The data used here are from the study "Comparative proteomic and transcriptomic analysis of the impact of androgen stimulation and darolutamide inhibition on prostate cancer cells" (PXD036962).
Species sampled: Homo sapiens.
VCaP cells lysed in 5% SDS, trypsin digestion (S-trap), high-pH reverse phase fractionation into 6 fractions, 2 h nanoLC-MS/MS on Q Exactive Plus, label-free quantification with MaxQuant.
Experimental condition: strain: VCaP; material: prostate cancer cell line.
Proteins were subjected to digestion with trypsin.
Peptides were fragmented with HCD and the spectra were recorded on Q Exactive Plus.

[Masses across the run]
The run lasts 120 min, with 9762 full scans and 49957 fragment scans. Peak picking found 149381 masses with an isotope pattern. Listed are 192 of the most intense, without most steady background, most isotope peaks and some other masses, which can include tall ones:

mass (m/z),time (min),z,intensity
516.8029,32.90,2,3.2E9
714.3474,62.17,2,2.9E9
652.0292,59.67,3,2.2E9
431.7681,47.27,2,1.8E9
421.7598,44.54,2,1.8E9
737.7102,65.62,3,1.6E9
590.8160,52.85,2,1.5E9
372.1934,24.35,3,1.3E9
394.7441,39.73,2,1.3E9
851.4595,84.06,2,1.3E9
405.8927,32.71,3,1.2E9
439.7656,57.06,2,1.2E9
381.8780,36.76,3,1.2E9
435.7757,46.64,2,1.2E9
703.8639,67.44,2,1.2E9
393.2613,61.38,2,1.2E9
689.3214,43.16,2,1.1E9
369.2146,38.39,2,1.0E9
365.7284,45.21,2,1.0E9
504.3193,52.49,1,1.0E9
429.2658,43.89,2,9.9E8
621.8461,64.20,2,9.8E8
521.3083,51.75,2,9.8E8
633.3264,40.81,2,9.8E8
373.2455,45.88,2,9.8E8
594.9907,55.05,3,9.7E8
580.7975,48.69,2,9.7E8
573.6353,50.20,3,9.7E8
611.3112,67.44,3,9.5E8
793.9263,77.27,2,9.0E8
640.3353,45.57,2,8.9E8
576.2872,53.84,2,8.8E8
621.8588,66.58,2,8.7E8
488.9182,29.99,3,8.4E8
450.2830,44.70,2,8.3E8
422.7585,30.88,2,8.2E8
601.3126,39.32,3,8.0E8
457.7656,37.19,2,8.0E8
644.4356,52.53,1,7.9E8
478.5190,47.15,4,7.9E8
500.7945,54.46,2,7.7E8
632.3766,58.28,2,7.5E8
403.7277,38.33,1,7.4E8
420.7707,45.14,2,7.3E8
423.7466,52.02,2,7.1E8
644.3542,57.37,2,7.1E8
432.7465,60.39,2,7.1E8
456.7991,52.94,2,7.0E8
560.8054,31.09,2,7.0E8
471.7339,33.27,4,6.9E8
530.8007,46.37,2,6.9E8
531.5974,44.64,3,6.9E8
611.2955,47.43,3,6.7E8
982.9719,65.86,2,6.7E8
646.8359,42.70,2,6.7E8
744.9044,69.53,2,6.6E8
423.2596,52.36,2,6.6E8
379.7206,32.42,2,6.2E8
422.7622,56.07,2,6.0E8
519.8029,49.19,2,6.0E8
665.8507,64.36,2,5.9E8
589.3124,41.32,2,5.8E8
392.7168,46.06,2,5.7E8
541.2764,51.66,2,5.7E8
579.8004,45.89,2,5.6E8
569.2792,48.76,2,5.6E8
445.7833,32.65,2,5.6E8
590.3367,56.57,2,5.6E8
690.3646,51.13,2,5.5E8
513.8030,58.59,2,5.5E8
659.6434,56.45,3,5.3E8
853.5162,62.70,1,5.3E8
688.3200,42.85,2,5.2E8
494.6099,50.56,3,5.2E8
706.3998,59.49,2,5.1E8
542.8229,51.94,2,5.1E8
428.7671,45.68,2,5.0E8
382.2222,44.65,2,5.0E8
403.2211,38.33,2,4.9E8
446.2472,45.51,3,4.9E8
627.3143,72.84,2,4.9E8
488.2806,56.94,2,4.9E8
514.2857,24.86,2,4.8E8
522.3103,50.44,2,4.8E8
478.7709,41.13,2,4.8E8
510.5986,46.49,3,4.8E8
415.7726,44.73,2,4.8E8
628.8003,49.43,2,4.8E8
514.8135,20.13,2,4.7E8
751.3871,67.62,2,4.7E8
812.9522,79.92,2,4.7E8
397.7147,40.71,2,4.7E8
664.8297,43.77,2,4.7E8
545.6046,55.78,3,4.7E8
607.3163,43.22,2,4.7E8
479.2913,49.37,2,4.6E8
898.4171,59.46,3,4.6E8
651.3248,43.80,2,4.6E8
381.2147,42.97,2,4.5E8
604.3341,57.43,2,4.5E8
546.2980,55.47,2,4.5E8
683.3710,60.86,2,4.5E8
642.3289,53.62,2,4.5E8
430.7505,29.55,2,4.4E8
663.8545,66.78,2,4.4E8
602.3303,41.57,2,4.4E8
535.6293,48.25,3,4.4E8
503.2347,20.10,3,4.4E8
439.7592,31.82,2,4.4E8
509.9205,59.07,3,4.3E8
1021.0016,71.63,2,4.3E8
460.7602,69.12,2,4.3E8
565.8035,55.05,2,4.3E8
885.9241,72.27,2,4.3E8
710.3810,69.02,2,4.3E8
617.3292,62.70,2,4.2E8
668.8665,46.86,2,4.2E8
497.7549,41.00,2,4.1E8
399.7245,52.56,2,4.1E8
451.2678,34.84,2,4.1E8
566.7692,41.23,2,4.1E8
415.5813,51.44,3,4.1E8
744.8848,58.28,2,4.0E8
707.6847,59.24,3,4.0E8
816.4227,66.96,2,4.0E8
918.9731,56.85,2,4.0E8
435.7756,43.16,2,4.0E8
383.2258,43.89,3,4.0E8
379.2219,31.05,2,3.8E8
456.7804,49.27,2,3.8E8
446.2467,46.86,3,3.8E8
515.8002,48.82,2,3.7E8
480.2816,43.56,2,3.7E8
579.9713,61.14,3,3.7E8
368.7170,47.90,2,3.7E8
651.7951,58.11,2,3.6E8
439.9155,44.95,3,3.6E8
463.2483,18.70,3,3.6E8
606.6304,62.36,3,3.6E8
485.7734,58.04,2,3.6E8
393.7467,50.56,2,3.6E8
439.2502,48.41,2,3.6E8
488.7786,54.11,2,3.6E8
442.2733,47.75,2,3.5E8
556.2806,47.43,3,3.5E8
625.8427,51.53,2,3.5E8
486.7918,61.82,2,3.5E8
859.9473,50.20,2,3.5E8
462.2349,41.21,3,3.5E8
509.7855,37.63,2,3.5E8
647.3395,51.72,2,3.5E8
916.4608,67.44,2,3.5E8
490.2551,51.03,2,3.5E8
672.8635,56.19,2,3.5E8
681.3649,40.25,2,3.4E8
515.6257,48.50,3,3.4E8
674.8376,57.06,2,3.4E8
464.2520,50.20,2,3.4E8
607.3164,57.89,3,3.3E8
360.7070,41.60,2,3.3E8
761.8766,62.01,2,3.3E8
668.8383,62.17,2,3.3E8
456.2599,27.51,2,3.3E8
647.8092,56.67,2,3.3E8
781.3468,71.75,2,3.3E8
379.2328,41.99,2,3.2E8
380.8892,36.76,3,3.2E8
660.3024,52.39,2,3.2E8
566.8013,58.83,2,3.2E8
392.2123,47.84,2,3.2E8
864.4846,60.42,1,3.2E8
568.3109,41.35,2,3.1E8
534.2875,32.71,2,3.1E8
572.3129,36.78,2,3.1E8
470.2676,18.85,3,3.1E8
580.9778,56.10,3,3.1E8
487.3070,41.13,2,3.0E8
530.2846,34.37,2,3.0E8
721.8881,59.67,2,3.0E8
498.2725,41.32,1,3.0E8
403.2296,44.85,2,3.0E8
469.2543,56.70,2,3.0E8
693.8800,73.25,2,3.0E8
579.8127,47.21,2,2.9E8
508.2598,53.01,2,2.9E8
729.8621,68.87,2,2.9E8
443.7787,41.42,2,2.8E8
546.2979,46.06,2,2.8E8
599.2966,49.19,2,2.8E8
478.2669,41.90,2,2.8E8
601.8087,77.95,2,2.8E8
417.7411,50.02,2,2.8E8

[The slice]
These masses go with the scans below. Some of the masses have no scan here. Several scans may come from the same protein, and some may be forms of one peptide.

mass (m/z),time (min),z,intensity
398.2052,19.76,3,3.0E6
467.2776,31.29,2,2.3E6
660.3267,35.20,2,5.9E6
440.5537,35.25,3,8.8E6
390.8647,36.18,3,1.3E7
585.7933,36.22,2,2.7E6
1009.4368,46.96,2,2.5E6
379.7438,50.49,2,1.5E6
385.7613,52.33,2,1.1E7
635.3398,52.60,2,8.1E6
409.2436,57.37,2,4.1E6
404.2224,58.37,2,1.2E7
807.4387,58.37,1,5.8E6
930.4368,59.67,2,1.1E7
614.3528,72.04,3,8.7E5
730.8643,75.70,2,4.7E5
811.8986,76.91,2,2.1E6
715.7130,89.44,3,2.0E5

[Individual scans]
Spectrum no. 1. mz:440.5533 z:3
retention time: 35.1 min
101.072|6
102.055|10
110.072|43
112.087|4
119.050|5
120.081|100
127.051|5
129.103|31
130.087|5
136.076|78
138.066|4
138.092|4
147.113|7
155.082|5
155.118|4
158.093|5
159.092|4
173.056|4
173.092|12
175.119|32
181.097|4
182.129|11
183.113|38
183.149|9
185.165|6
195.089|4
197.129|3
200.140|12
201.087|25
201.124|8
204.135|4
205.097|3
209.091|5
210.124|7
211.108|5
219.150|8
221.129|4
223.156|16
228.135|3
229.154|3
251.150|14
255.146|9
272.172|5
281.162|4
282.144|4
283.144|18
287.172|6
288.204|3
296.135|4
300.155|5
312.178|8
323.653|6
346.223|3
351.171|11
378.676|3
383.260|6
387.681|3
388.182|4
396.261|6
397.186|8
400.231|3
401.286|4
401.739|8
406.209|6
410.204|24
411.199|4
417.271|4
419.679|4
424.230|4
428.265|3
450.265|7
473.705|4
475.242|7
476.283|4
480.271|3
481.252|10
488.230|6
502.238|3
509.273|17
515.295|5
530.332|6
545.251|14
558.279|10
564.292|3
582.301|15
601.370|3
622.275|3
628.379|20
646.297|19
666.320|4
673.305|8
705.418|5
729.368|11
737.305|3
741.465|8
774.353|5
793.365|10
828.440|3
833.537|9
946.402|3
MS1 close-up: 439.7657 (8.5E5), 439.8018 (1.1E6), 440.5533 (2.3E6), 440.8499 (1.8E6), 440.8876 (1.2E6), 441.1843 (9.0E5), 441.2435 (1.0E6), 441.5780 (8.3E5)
Annotated peaks:
| m/z | ion |
|---|---|
| 120.081 | Imm-F |
| 110.072 | Imm-H |
| 129.103 | y1-H2O |
| 410.204 | b4-H2O |
| 646.297 | y6 |
| 509.273 | b5-H2O |
| 582.301 | y6-CH4SO |
| 545.251 | y5 |
| 200.140 | a2 |
| 351.171 | y3 |
| 729.368 | y7-CH4SO |
| 481.252 | y5-CH4SO |
| 793.365 | y7 |
| 102.055 | Imm-E |
| 397.186 | y7++ |
| 210.124 | b2-H2O |
| 147.113 | y1 |
| 101.072 | a1 |
| 488.230 | y4 |
| 323.653 | y6++ |
| 287.172 | y3-CH4SO |
| 300.155 | int VAE |
| 130.087 | y1-NH3 |
| 211.108 | b2-NH3 |
| 281.162 | b3-H2O |
| 296.135 | int TGH |
| 282.144 | b3-NH3 |
| 204.135 | y2 |
| 424.230 | y4-CH4SO |
| 388.182 | y7-H2O++ |
| 828.440 | y8-CH4SO |
| 228.135 | b2 |
| 502.238 | y9-H2O++ |
Leading candidate: QVAEVFTGHM(+15.99)GK (0.99)
From: ATP synthase F(1) complex subunit beta, mitochondrial (ATP5F1B, P06576)

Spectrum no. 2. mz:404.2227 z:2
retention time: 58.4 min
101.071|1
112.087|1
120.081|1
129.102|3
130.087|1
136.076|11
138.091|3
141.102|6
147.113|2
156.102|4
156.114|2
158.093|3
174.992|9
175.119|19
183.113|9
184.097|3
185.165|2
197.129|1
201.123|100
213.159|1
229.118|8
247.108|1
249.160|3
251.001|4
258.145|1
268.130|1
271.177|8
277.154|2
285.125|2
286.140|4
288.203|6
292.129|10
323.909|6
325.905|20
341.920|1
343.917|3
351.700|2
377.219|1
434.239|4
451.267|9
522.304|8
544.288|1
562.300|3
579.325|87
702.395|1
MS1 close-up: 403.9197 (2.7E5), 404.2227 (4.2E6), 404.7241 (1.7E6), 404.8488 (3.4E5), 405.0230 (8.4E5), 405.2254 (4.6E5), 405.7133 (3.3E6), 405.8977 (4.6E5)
Annotated peaks:
| m/z | ion |
|---|---|
| 201.123 | a2 |
| 579.325 | y5 |
| 175.119 | y1 |
| 136.076 | Imm-Y |
| 292.129 | int GAY |
| 451.267 | y3 |
| 271.177 | y2-NH3 |
| 522.304 | y4 |
| 229.118 | b2 |
| 288.203 | y2 |
| 434.239 | y3-NH3 |
| 286.140 | b3 |
| 562.300 | y5-NH3 |
| 158.093 | y1-NH3 |
| 249.160 | int YL-CO |
| 277.154 | int YL |
| 258.145 | a3 |
| 268.130 | b3-H2O |
| 112.087 | Imm-R-NH3 |
Leading candidate: DLGAYLR (0.99)
From: Ubiquinol-cytochrome c reductase complex assembly factor 2 (UQCC2, Q9BRT2)

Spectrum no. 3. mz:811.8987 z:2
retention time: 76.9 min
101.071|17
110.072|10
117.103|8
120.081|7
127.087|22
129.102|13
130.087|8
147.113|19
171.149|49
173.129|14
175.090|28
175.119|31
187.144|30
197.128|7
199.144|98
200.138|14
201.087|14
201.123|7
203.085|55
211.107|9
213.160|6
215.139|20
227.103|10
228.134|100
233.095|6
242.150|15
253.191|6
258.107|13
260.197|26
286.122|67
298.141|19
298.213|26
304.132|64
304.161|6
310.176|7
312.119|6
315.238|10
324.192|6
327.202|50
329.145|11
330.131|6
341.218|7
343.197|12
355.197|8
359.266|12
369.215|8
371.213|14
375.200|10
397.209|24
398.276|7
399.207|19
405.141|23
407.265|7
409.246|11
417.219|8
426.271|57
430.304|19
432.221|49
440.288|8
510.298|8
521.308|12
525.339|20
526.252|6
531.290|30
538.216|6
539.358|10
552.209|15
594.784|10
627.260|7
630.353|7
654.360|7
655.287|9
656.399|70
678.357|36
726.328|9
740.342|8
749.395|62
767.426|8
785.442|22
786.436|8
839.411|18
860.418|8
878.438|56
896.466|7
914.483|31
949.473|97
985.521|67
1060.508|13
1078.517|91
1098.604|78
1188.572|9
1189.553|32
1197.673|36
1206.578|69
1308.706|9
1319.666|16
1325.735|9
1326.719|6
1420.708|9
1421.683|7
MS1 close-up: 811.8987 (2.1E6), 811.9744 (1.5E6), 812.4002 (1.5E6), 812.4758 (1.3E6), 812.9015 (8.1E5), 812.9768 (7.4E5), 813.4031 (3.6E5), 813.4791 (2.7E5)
Annotated peaks:
| m/z | ion |
|---|---|
| 228.134 | int VGA |
| 949.473 | y9 |
| 1078.517 | y10 |
| 1206.578 | y11 |
| 286.122 | b3-H2O |
| 304.132 | b3 |
| 749.395 | y7 |
| 878.438 | y8 |
| 203.085 | b2 |
| 432.221 | y4 |
| 678.357 | y6 |
| 1189.553 | y11-NH3 |
| 175.119 | y1 |
| 531.290 | y5 |
| 175.090 | a2 |
| 399.207 | b4-H2O |
| 101.071 | Imm-Q |
| 1319.666 | y12 |
| 258.107 | int GAE |
| 1060.508 | y10-H2O |
| 343.197 | int TLQ |
| 329.145 | int QEA |
| 594.784 | y11-H2O++ |
| 375.200 | y3 |
| 1420.708 | y13 |
| 1188.572 | y11-H2O |
| 417.219 | b4 |
| 120.081 | Imm-F |
| 304.161 | y2 |
| 312.119 | int EAE-H2O |
| 330.131 | int EAE |
Leading candidate: AMTLQEAEAFVGAER (0.99)
From: Plexin-B2 (PLXNB2, O15031)

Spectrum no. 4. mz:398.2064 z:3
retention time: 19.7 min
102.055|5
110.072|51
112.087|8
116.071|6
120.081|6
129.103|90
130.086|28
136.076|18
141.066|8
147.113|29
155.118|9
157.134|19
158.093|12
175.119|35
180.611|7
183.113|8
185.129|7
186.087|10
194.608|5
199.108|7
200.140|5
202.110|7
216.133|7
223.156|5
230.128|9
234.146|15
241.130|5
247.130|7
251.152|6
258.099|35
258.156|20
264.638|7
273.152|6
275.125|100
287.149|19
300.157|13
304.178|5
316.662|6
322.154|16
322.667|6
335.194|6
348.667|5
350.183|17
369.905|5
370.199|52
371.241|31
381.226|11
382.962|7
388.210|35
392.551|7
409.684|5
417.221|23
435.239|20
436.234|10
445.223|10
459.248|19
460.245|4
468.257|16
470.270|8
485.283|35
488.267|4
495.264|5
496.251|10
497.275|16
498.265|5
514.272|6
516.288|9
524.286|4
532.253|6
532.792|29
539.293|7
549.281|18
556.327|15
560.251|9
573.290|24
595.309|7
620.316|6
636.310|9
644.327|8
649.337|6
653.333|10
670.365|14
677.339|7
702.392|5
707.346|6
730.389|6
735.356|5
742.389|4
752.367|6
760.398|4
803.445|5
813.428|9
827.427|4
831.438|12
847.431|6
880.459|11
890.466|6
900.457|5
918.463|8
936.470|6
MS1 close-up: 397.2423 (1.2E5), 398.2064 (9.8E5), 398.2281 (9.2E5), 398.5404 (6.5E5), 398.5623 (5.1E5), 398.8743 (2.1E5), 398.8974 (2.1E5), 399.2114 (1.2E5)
Annotated peaks:
| m/z | ion |
|---|---|
| 275.125 | b2 |
| 370.199 | b3-H2O |
| 110.072 | Imm-H |
| 485.283 | y4-CH4SO |
| 175.119 | y1 |
| 388.210 | b3 |
| 371.241 | y3-CH4SO |
| 573.290 | b5 |
| 435.239 | y3 |
| 258.156 | y2-CH4SO |
| 459.248 | b4 |
| 287.149 | b5++ |
| 549.281 | y4 |
| 322.154 | y2 |
| 670.365 | y6-CH4SO |
| 158.093 | y1-NH3 |
| 436.234 | b8++ |
| 230.128 | b4++ |
| 644.327 | b6 |
| 112.087 | Imm-R-NH3 |
| 247.130 | a2 |
| 620.316 | y5 |
| 532.253 | y4-NH3 |
| 322.667 | b6++ |
| 194.608 | b3++ |
Leading candidate: HHIANANLM(+15.99)R (0.99)
From: Deoxyhypusine synthase (DHPS, P49366)

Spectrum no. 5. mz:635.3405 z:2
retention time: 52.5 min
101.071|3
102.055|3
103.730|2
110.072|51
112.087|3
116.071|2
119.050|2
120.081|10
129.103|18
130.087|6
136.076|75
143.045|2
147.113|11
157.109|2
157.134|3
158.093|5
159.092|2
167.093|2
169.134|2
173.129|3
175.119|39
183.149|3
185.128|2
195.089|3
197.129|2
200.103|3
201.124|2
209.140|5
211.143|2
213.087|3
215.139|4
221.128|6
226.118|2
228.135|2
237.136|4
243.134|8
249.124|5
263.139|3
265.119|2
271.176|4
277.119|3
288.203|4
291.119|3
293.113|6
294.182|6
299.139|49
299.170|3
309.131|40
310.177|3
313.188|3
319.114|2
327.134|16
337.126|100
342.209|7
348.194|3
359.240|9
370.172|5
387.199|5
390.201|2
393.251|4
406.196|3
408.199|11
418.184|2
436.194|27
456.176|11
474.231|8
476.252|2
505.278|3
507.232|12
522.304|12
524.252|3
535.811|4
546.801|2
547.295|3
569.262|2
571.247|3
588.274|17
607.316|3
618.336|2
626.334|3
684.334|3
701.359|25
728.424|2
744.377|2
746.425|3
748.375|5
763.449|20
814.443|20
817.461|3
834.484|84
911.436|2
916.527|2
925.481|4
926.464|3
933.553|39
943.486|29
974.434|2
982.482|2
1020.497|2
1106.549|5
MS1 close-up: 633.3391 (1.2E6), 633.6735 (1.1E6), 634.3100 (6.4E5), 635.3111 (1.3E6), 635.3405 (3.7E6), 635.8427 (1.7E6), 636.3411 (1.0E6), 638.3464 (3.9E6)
Annotated peaks:
| m/z | ion |
|---|---|
| 337.126 | b4 |
| 834.484 | y7 |
| 136.076 | Imm-Y |
| 110.072 | Imm-H |
| 309.131 | a4 |
| 933.553 | y8 |
| 175.119 | y1 |
| 436.194 | b5 |
| 763.449 | y6 |
| 507.232 | b6 |
| 522.304 | y4 |
| 408.199 | a5 |
| 359.240 | y3 |
| 748.375 | b8 |
| 158.093 | y1-NH3 |
| 209.140 | int HV-CO |
| 271.176 | y2-NH3 |
| 237.136 | int HV |
| 535.811 | y9++ |
| 288.203 | y2 |
| 101.071 | Imm-Q |
| 157.134 | int AI-CO |
| 746.425 | y6-NH3 |
| 817.461 | y7-NH3 |
| 348.194 | int IYA |
| 195.089 | int GH |
| 299.170 | int VAQ |
| 200.103 | int AQ |
| 112.087 | Imm-R-NH3 |
| 313.188 | int AQI |
| 505.278 | y4-NH3 |
| 626.334 | prec-H2O++ |
| 319.114 | b4-H2O |
| 167.093 | int GH-CO |
| 185.128 | int AI |
| 911.436 | b9 |
| 143.045 | b2 |
| 982.482 | b10 |
| 916.527 | y8-NH3 |
| 476.252 | int AQIY |
| 418.184 | b5-H2O |
| 157.109 | y1-H2O |
Leading candidate: (+27.99)-GGGHVAQIYAIR (0.85)
From: Small ribosomal subunit protein uS9 (RPS16, P62249)

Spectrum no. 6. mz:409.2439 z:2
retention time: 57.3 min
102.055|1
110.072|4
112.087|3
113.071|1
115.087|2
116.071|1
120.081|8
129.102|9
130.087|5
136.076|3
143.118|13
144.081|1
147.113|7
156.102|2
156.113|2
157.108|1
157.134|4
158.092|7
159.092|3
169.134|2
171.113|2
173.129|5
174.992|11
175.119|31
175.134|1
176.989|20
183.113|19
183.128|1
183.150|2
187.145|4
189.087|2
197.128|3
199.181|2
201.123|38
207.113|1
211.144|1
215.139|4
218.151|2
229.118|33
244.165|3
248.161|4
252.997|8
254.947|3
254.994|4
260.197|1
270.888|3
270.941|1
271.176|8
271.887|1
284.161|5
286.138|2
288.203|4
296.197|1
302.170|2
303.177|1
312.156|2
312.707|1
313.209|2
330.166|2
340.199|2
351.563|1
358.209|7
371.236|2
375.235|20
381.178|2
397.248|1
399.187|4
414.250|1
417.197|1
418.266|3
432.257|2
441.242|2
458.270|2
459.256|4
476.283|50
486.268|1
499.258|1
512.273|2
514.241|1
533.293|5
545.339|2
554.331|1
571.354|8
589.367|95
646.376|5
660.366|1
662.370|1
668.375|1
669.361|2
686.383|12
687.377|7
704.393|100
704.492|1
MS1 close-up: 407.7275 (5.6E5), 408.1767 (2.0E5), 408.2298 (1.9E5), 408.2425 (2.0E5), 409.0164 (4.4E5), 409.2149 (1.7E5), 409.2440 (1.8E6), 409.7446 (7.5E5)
Annotated peaks:
| m/z | ion |
|---|---|
| 704.393 | y6 |
| 589.367 | y5 |
| 476.283 | y4 |
| 201.123 | a2 |
| 229.118 | b2 |
| 175.119 | y1 |
| 375.235 | y3 |
| 686.383 | y6-H2O |
| 271.176 | y2-NH3 |
| 571.354 | y5-H2O |
| 358.209 | y3-NH3 |
| 158.092 | y1-NH3 |
| 284.161 | int LTS-H2O |
| 187.145 | int LT-CO |
| 288.203 | y2 |
| 459.256 | y4-NH3 |
| 215.139 | int LT |
| 197.128 | int LT-H2O |
| 112.087 | Imm-R-NH3 |
| 312.156 | int DLT-H2O |
| 458.270 | y4-H2O |
| 330.166 | int DLT |
| 302.170 | int LTS |
| 189.087 | int TS |
| 512.273 | b5-H2O |
| 157.108 | y1-H2O |
| 417.197 | int DLTS |
Leading candidate: IDLTSLR (0.90) or LDITSIR (0.05)
These differ only by I and L, which have the same mass.
From: Schlafen family member 5 (SLFN5, Q08AF3) (or a close relative)

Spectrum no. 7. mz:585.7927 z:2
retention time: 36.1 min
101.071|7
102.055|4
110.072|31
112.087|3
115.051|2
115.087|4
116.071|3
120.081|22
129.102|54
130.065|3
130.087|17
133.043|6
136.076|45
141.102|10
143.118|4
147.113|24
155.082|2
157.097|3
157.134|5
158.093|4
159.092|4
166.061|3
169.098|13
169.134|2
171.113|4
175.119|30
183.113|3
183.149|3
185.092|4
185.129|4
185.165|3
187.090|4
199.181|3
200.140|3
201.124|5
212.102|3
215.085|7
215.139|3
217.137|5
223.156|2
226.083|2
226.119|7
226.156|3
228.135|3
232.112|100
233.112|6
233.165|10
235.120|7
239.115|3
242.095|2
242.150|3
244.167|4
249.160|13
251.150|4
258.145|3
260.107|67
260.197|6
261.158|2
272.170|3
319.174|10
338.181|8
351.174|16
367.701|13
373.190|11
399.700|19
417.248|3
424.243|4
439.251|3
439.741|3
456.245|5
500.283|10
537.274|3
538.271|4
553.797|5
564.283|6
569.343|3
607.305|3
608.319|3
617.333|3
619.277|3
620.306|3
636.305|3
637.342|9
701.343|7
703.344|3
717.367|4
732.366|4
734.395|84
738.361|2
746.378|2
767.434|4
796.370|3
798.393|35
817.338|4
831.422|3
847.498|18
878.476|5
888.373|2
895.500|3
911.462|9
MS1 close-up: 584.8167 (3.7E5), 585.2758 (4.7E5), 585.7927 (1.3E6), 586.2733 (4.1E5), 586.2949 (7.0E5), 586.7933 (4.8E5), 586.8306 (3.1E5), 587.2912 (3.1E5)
Annotated peaks:
| m/z | ion |
|---|---|
| 232.112 | a2 |
| 734.395 | y6-CH4SO |
| 260.107 | b2 |
| 798.393 | y6 |
| 110.072 | Imm-H |
| 175.119 | y1 |
| 399.700 | y6++ |
| 351.174 | y5++ |
| 367.701 | y6-CH4SO++ |
| 373.190 | b3 |
| 500.283 | y4-CH4SO |
| 319.174 | y5-CH4SO++ |
| 911.462 | y7 |
| 637.342 | y5-CH4SO |
| 701.343 | y5 |
| 133.043 | a1 |
| 564.283 | y4 |
| 456.245 | y7++ |
| 553.797 | prec-CH4SO++ |
| 102.055 | Imm-E |
| 424.243 | y7-CH4SO++ |
| 158.093 | y1-NH3 |
| 417.248 | y3 |
| 607.305 | b5 |
| 112.087 | Imm-R-NH3 |
| 242.095 | b2-H2O |
Leading candidate: C(+57.02)VLPHM(+15.99)IER (0.99)
From: Dehydrogenase/reductase SDR family member 7 (DHRS7, Q9Y394)

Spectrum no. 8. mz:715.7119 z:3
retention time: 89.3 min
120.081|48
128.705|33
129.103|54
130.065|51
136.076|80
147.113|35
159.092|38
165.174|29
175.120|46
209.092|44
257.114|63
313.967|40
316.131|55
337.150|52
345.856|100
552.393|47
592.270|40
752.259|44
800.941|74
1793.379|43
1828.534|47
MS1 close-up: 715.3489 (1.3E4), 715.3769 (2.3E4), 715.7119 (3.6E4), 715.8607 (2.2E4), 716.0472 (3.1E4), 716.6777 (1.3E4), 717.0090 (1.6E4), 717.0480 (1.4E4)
Annotated peaks: no ion series assigned
Leading candidate: unassigned

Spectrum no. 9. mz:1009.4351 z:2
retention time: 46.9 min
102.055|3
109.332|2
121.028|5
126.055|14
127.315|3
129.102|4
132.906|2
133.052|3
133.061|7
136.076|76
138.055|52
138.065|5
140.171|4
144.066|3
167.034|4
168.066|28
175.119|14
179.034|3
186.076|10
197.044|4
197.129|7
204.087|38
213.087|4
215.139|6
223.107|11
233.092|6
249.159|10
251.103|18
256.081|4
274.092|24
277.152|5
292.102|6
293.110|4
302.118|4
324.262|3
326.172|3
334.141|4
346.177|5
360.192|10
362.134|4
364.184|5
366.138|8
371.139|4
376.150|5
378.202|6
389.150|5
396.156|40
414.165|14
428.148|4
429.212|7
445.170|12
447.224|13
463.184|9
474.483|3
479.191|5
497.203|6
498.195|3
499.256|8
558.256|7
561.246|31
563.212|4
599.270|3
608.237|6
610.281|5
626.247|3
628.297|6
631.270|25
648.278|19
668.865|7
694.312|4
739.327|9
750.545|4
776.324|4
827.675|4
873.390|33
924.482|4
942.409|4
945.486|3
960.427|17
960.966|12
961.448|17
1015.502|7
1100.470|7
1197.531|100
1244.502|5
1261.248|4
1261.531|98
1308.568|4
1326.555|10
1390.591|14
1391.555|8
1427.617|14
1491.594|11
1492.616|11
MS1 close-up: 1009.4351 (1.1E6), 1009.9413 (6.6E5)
Annotated peaks:
| m/z | ion |
|---|---|
| 1197.531 | y11-CH4SO |
| 1261.531 | y11 |
| 136.076 | Imm-Y |
| 396.156 | b3-H2O |
| 873.390 | y7 |
| 561.246 | y4 |
| 631.270 | y11++ |
| 648.278 | y5 |
| 251.103 | b2 |
| 960.427 | y8 |
| 1427.617 | y13-CH4SO |
| 175.119 | y1 |
| 414.165 | b3 |
| 1390.591 | y12 |
| 223.107 | a2 |
| 360.192 | int YLT-H2O |
| 739.327 | b6-H2O |
| 197.129 | int LT-H2O |
| 378.202 | int YLT |
| 233.092 | b2-H2O |
| 628.297 | b5 |
| 215.139 | int LT |
| 346.177 | int SYL-H2O |
| 1244.502 | y11-NH3 |
| 364.184 | int SYL |
| 389.150 | int PGM(+15.99)S |
| 610.281 | b5-H2O |
| 302.118 | int PGM(+15.99) |
| 942.409 | y8-H2O |
| 599.270 | y11-CH4SO++ |
| 102.055 | Imm-E |
Leading candidate: YSYLTEPGM(+15.99)SPQSPC(+57.02)ER (0.99)
From: Isoform 2 of Ankyrin-3 (ANK3, Q12955-4) (or a close relative)

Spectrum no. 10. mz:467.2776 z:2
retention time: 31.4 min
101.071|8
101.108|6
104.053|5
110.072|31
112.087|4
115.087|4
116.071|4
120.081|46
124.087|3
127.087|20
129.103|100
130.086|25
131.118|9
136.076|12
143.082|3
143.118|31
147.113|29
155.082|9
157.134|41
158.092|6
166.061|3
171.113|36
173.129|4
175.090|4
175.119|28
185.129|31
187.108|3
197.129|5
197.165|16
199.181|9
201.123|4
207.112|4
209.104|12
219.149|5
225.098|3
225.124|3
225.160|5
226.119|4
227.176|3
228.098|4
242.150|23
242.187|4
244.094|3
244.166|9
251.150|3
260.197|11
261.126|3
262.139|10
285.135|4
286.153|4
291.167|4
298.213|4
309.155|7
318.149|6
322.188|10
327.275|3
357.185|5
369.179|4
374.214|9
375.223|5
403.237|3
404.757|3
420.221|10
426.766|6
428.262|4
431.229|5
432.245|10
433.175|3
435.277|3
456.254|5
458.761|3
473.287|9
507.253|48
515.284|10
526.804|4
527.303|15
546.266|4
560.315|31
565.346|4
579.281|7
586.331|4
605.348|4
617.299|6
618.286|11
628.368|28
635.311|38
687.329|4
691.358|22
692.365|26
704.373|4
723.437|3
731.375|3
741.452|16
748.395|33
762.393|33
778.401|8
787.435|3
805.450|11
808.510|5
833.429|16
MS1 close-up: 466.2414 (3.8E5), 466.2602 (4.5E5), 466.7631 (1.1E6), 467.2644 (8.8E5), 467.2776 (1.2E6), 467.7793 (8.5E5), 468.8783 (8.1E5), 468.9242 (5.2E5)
Annotated peaks:
| m/z | ion |
|---|---|
| 129.103 | y1-H2O |
| 147.113 | y1 |
| 628.368 | y6-CH4SO |
| 692.365 | y6 |
| 130.086 | y1-NH3 |
| 741.452 | y7-CH4SO |
| 805.450 | y7 |
| 262.139 | y2 |
| 432.245 | y4 |
| 515.284 | y5-CH4SO |
| 579.281 | y5 |
| 101.108 | a1 |
| 104.053 | Imm-M |
| 225.160 | b2-NH3 |
| 375.223 | y3 |
| 242.187 | b2 |
| 787.435 | b7 |
| 435.277 | prec-CH4SO++ |
| 458.761 | prec-NH3++ |
| 327.275 | a3 |
| 723.437 | b7-CH4SO |
Leading candidate: KIIM(+15.99)GLDK (0.90)
From: Nuclear cap-binding protein subunit 2 (NCBP2, P52298)

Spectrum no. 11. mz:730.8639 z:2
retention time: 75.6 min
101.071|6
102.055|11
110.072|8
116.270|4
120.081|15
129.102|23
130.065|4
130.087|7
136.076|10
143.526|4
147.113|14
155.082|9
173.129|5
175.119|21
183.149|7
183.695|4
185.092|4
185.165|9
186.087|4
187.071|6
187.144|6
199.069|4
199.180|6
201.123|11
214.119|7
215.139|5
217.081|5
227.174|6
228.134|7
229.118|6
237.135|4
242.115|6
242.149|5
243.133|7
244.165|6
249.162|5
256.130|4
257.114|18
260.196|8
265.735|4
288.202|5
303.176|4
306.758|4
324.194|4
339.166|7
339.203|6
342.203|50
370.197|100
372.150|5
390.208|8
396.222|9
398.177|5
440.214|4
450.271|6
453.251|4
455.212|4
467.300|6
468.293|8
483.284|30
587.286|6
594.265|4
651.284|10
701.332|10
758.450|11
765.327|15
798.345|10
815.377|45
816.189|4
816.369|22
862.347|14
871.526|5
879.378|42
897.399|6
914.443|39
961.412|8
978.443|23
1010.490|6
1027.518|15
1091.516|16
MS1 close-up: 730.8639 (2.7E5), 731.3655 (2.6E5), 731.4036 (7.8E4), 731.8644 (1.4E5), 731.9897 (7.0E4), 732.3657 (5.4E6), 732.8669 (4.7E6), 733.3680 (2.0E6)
Annotated peaks:
| m/z | ion |
|---|---|
| 370.197 | b3 |
| 342.203 | a3 |
| 815.377 | y8-CH4SO |
| 879.378 | y8 |
| 914.443 | y9-CH4SO |
| 483.284 | b4 |
| 978.443 | y9 |
| 175.119 | y1 |
| 257.114 | b2 |
| 1091.516 | y10 |
| 765.327 | y7 |
| 862.347 | y8-NH3 |
| 701.332 | y7-CH4SO |
| 651.284 | y6 |
| 961.412 | y9-NH3 |
| 390.208 | y3 |
| 214.119 | int VN |
| 229.118 | a2 |
| 199.180 | int IL-CO |
| 101.071 | Imm-Q |
| 587.286 | y6-CH4SO |
| 227.174 | int IL |
| 594.265 | y5 |
| 303.176 | y2 |
Leading candidate: (+27.99)-IDILVNNGGM(+15.99)SQR (0.85)
From: Dehydrogenase/reductase SDR family member 7 (DHRS7, Q9Y394)

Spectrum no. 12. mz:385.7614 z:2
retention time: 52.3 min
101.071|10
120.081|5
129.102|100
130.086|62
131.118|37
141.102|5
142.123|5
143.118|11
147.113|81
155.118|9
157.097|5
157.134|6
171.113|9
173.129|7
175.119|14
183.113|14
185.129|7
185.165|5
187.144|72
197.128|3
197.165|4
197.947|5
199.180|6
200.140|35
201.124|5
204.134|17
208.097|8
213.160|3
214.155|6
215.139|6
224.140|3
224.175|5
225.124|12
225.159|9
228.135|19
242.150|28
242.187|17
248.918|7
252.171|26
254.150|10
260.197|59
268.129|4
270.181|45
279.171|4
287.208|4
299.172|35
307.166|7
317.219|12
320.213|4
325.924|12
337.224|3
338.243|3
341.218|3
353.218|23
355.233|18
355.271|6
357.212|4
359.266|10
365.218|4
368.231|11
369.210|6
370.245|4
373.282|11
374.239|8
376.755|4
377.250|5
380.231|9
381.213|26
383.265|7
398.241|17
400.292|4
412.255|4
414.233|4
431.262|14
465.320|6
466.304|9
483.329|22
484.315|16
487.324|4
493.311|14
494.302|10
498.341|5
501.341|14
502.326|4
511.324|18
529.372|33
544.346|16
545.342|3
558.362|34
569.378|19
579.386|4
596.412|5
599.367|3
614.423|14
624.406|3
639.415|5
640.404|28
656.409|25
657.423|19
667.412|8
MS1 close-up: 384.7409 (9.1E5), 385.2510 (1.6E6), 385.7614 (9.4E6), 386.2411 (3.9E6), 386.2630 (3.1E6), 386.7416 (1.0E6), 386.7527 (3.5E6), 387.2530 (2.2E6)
Annotated peaks:
| m/z | ion |
|---|---|
| 129.102 | y1-H2O |
| 147.113 | y1 |
| 130.086 | y1-NH3 |
| 260.197 | y2 |
| 270.181 | int GLV |
| 299.172 | b3 |
| 529.372 | y5 |
| 640.404 | y6-NH3 |
| 242.150 | b2 |
| 483.329 | a5 |
| 657.423 | y6 |
| 511.324 | b5 |
| 242.187 | y2-H2O |
| 398.241 | int QGLV |
| 493.311 | b5-H2O |
| 225.124 | b2-NH3 |
| 101.071 | Imm-Q |
| 359.266 | y3 |
| 494.302 | b5-NH3 |
| 383.265 | int GLVL |
| 214.155 | a2 |
| 377.250 | prec-NH3++ |
| 596.412 | a6 |
| 412.255 | b4 |
| 376.755 | prec-H2O++ |
| 224.140 | b2-H2O |
| 624.406 | b6 |
Leading candidate: LQGLVLK (0.99)
From: Serine/threonine-protein kinase Nek9 (NEK9, Q8TD19)
Likely also present: NLINLGK (2+, m/z 386.24): y2 204.134, b2 228.135, y3 317.219, b3 341.218, y4 431.262, y5 544.346

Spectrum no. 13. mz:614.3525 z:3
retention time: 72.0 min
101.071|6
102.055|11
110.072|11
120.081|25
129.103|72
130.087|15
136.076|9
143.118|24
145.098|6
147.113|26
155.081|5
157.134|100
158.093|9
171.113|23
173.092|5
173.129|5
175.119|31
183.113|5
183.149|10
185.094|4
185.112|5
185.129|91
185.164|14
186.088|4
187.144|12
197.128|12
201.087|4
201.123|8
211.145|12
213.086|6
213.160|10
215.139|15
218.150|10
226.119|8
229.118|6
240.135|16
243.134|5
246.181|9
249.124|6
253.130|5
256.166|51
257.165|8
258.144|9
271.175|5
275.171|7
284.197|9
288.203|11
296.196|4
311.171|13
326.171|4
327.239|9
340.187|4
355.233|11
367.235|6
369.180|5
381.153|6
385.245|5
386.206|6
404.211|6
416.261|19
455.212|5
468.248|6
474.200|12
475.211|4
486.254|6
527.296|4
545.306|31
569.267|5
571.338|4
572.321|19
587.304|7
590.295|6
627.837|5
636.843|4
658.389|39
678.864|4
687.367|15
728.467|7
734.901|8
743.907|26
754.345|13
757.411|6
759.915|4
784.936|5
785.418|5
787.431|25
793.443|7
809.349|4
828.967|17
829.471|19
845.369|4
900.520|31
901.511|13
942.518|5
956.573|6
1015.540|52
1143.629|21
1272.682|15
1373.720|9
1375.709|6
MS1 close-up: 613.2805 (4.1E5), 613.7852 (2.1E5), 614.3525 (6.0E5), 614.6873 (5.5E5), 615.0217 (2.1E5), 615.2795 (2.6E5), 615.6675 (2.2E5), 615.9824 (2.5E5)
Annotated peaks:
| m/z | ion |
|---|---|
| 157.134 | a2 |
| 185.129 | b2 |
| 1015.540 | y8 |
| 256.166 | b3 |
| 658.389 | y5 |
| 900.520 | y7 |
| 545.306 | y4 |
| 175.119 | y1 |
| 743.907 | y12++ |
| 787.431 | y6 |
| 143.118 | int AV-CO |
| 171.113 | int AV |
| 1143.629 | y9 |
| 829.471 | y14++ isotope |
| 416.261 | y3 |
| 572.321 | y9++ |
| 828.967 | y14++ |
| 240.135 | int EK-H2O |
| 1272.682 | y10 |
| 687.367 | y11++ |
| 215.139 | int LT |
| 185.164 | int VL-CO |
| 187.144 | int LT-CO |
| 197.128 | int LT-H2O |
| 288.203 | y2 |
| 355.233 | b4 |
| 102.055 | Imm-E |
| 213.160 | int VL |
| 258.144 | int EK |
| 284.197 | int LAV |
| 1373.720 | y11 |
| 327.239 | a4 |
| 158.093 | y1-NH3 |
| 734.901 | y12-H2O++ |
| 201.123 | int DL-CO |
| 793.443 | y13++ |
| 229.118 | int DL |
| 101.071 | Imm-Q |
| 486.254 | int EKDL |
| 243.134 | int LE |
| 784.936 | y13-NH3++ |
| 385.245 | int AVLT |
| 627.837 | y10-H2O++ |
| 271.175 | y2-NH3 |
| 636.843 | y10++ |
| 527.296 | y4-H2O |
Leading candidate: ALAVLTEKDLELEQLR (0.99)
From: GRIP and coiled-coil domain-containing protein 1 (GCC1, Q96CN9)

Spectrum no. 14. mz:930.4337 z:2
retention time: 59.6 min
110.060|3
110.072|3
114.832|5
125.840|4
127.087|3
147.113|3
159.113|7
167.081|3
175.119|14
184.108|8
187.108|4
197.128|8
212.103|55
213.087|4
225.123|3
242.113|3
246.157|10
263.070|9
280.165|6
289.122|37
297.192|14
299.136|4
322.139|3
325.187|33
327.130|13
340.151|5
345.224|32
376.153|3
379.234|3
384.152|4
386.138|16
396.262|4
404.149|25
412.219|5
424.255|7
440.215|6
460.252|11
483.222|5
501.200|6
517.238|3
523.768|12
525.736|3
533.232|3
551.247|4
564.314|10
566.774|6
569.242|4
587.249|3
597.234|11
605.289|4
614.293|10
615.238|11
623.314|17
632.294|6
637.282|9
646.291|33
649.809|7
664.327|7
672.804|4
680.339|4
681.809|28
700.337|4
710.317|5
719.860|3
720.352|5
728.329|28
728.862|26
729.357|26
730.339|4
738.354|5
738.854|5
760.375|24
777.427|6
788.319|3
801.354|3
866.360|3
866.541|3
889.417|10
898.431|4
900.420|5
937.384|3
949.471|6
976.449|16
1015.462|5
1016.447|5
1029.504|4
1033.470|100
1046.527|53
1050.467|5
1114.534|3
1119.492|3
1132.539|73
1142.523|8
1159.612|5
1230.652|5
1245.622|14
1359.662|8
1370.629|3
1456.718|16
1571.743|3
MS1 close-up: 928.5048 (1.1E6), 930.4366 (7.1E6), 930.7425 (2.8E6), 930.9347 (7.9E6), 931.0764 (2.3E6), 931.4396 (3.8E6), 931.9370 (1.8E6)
Annotated peaks:
| m/z | ion |
|---|---|
| 1033.470 | y9 |
| 1132.539 | y10 |
| 212.103 | int PN |
| 289.122 | b2 |
| 325.187 | int PNI |
| 345.224 | y3 |
| 728.329 | b6 |
| 728.862 | y13++ |
| 404.149 | b3 |
| 760.375 | y6 |
| 623.314 | y5 |
| 1456.718 | y13 |
| 976.449 | y8 |
| 386.138 | b3-H2O |
| 1245.622 | y11 |
| 175.119 | y1 |
| 327.130 | int DPN |
| 460.252 | y4 |
| 597.234 | b5-H2O |
| 615.238 | b5 |
| 889.417 | y7 |
| 246.157 | y2 |
| 263.070 | int M(+15.99)D |
| 184.108 | int PN-CO |
| 1359.662 | y12 |
| 424.255 | int PNIV |
| 664.327 | b6-CH4SO |
| 566.774 | y10++ |
| 440.215 | int DPNI |
| 501.200 | b4 |
| 340.151 | b3-CH4SO |
| 710.317 | b6-H2O |
| 1015.462 | y9-H2O |
| 720.352 | y13-NH3++ |
| 1016.447 | y9-NH3 |
| 700.337 | a6 |
| 551.247 | b5-CH4SO |
| 213.087 | int DP |
| 898.431 | prec-CH4SO++ |
| 680.339 | y12++ |
| 1114.534 | y10-H2O |
| 587.249 | a5 |
| 517.238 | y9++ |
| 376.153 | a3 |
| 110.072 | Imm-H |
| 719.860 | y13-H2O++ |
| 225.123 | b2-CH4SO |
| 1571.743 | y14 |
Leading candidate: (+27.99)-IM(+15.99)DPNIVGSEHYDVAR (0.85)
From: ATP synthase F(1) complex subunit beta, mitochondrial (ATP5F1B, P06576)

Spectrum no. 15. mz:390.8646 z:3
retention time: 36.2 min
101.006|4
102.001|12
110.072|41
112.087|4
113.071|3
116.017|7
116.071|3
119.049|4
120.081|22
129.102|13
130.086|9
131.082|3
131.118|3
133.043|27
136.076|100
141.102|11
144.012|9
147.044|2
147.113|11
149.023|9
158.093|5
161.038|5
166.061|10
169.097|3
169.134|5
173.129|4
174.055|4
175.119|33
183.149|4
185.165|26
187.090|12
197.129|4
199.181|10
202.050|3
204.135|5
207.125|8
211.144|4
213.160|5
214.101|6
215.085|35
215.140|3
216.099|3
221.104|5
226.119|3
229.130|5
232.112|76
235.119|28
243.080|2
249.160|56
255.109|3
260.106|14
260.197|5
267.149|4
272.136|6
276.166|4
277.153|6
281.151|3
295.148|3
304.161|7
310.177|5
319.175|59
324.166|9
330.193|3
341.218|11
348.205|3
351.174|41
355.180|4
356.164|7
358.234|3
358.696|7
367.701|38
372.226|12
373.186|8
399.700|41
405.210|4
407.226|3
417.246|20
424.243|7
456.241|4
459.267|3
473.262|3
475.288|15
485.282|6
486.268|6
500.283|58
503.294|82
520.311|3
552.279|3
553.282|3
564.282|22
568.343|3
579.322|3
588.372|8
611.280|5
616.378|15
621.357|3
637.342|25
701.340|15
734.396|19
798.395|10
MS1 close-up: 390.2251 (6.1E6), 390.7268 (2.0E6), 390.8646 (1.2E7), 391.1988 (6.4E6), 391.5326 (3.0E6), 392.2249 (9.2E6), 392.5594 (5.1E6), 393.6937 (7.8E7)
The same neutral mass as scan 7, in a different charge state and at about the same time. Shared peaks include that scan's y1, y3, y4, y5, y5++, y6, y6++ and y7++.
Annotated peaks:
| m/z | ion |
|---|---|
| 232.112 | a2 |
| 319.175 | y5-CH4SO++ |
| 500.283 | y4-CH4SO |
| 351.174 | y5++ |
| 399.700 | y6++ |
| 110.072 | Imm-H |
| 367.701 | y6-CH4SO++ |
| 175.119 | y1 |
| 133.043 | a1 |
| 637.342 | y5-CH4SO |
| 564.282 | y4 |
| 417.246 | y3 |
| 734.396 | y6-CH4SO |
| 701.340 | y5 |
| 260.106 | b2 |
| 798.395 | y6 |
| 373.186 | b3 |
| 304.161 | y2 |
| 424.243 | y7-CH4SO++ |
| 158.093 | y1-NH3 |
| 456.241 | y7++ |
| 355.180 | b3-H2O |
| 112.087 | Imm-R-NH3 |
| 295.148 | b5-H2O++ |
| 348.205 | int LPH |
Leading candidate: C(+57.02)VLPHM(+15.99)IER (0.99)
From: Dehydrogenase/reductase SDR family member 7 (DHRS7, Q9Y394)

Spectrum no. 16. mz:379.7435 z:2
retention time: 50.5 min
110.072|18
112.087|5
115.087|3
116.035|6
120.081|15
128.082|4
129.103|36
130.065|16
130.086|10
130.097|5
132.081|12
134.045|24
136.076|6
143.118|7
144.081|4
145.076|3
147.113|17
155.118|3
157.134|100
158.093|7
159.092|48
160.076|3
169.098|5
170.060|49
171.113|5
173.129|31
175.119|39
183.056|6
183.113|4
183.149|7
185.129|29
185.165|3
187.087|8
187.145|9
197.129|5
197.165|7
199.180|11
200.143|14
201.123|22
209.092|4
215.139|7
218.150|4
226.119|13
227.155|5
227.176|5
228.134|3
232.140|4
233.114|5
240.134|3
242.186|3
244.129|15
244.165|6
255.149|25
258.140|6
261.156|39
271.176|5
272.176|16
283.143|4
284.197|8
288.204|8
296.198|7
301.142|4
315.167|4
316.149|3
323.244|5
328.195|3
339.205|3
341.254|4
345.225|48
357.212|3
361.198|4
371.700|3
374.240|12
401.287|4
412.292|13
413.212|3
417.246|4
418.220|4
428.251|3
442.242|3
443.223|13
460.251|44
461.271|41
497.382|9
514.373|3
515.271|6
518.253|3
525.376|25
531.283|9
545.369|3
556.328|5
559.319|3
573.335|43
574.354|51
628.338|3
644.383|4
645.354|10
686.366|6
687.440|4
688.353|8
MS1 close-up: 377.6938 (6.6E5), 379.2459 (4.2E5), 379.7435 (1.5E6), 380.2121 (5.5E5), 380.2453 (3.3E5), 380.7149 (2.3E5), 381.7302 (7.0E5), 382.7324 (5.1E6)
Annotated peaks:
| m/z | ion |
|---|---|
| 157.134 | a2 |
| 574.354 | y5 |
| 461.271 | y4 |
| 261.156 | y2 |
| 129.103 | y1-H2O |
| 185.129 | b2 |
| 147.113 | y1 |
| 244.129 | y2-NH3 |
| 374.240 | y3 |
| 130.086 | y1-NH3 |
| 315.167 | int SLN |
| 687.440 | y6 |
| 428.251 | int LSLN |
| 357.212 | y3-NH3 |
Leading candidate: ALLSLNK (0.99)
From: Serine/threonine-protein kinase ATR (ATR, Q13535)

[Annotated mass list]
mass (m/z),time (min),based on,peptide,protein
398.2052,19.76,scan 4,HHIANANLM(+15.99)R,DHPS
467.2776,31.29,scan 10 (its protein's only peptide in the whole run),KIIM(+15.99)GLDK,NCBP2 (rests on one peptide)
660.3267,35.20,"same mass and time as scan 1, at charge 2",QVAEVFTGHM(+15.99)GK,ATP5F1B
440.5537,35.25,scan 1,QVAEVFTGHM(+15.99)GK,ATP5F1B
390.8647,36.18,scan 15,C(+57.02)VLPHM(+15.99)IER,DHRS7
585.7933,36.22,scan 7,C(+57.02)VLPHM(+15.99)IER,DHRS7
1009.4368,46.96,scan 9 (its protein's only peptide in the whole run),YSYLTEPGM(+15.99)SPQSPC(+57.02)ER,ANK3 (or a close relative) (rests on one peptide)
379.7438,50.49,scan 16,ALLSLNK,ATR
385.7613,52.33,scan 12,LQGLVLK,NEK9
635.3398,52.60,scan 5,(+27.99)-GGGHVAQIYAIR,RPS16
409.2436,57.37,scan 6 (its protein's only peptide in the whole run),IDLTSLR,SLFN5 (or a close relative) (rests on one peptide)
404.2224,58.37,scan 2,DLGAYLR,UQCC2
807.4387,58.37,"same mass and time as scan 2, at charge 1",DLGAYLR,UQCC2
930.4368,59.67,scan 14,(+27.99)-IM(+15.99)DPNIVGSEHYDVAR,ATP5F1B
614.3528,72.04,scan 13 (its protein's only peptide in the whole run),ALAVLTEKDLELEQLR,GCC1 (rests on one peptide)
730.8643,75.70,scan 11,(+27.99)-IDILVNNGGM(+15.99)SQR,DHRS7
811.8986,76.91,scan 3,AMTLQEAEAFVGAER,PLXNB2
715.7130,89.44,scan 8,not assigned,-

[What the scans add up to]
- Scans 1 and 14: 2 peptides of ATP synthase F(1) complex subunit beta, mitochondrial (ATP5F1B, P06576). These scans cover residues 407-422 and 469-480 of its 529 residues.
- Scans 7, 11 and 15: 2 peptides of Dehydrogenase/reductase SDR family member 7 (DHRS7, Q9Y394). These scans cover residues 132-144 and 172-180 of its 339 residues.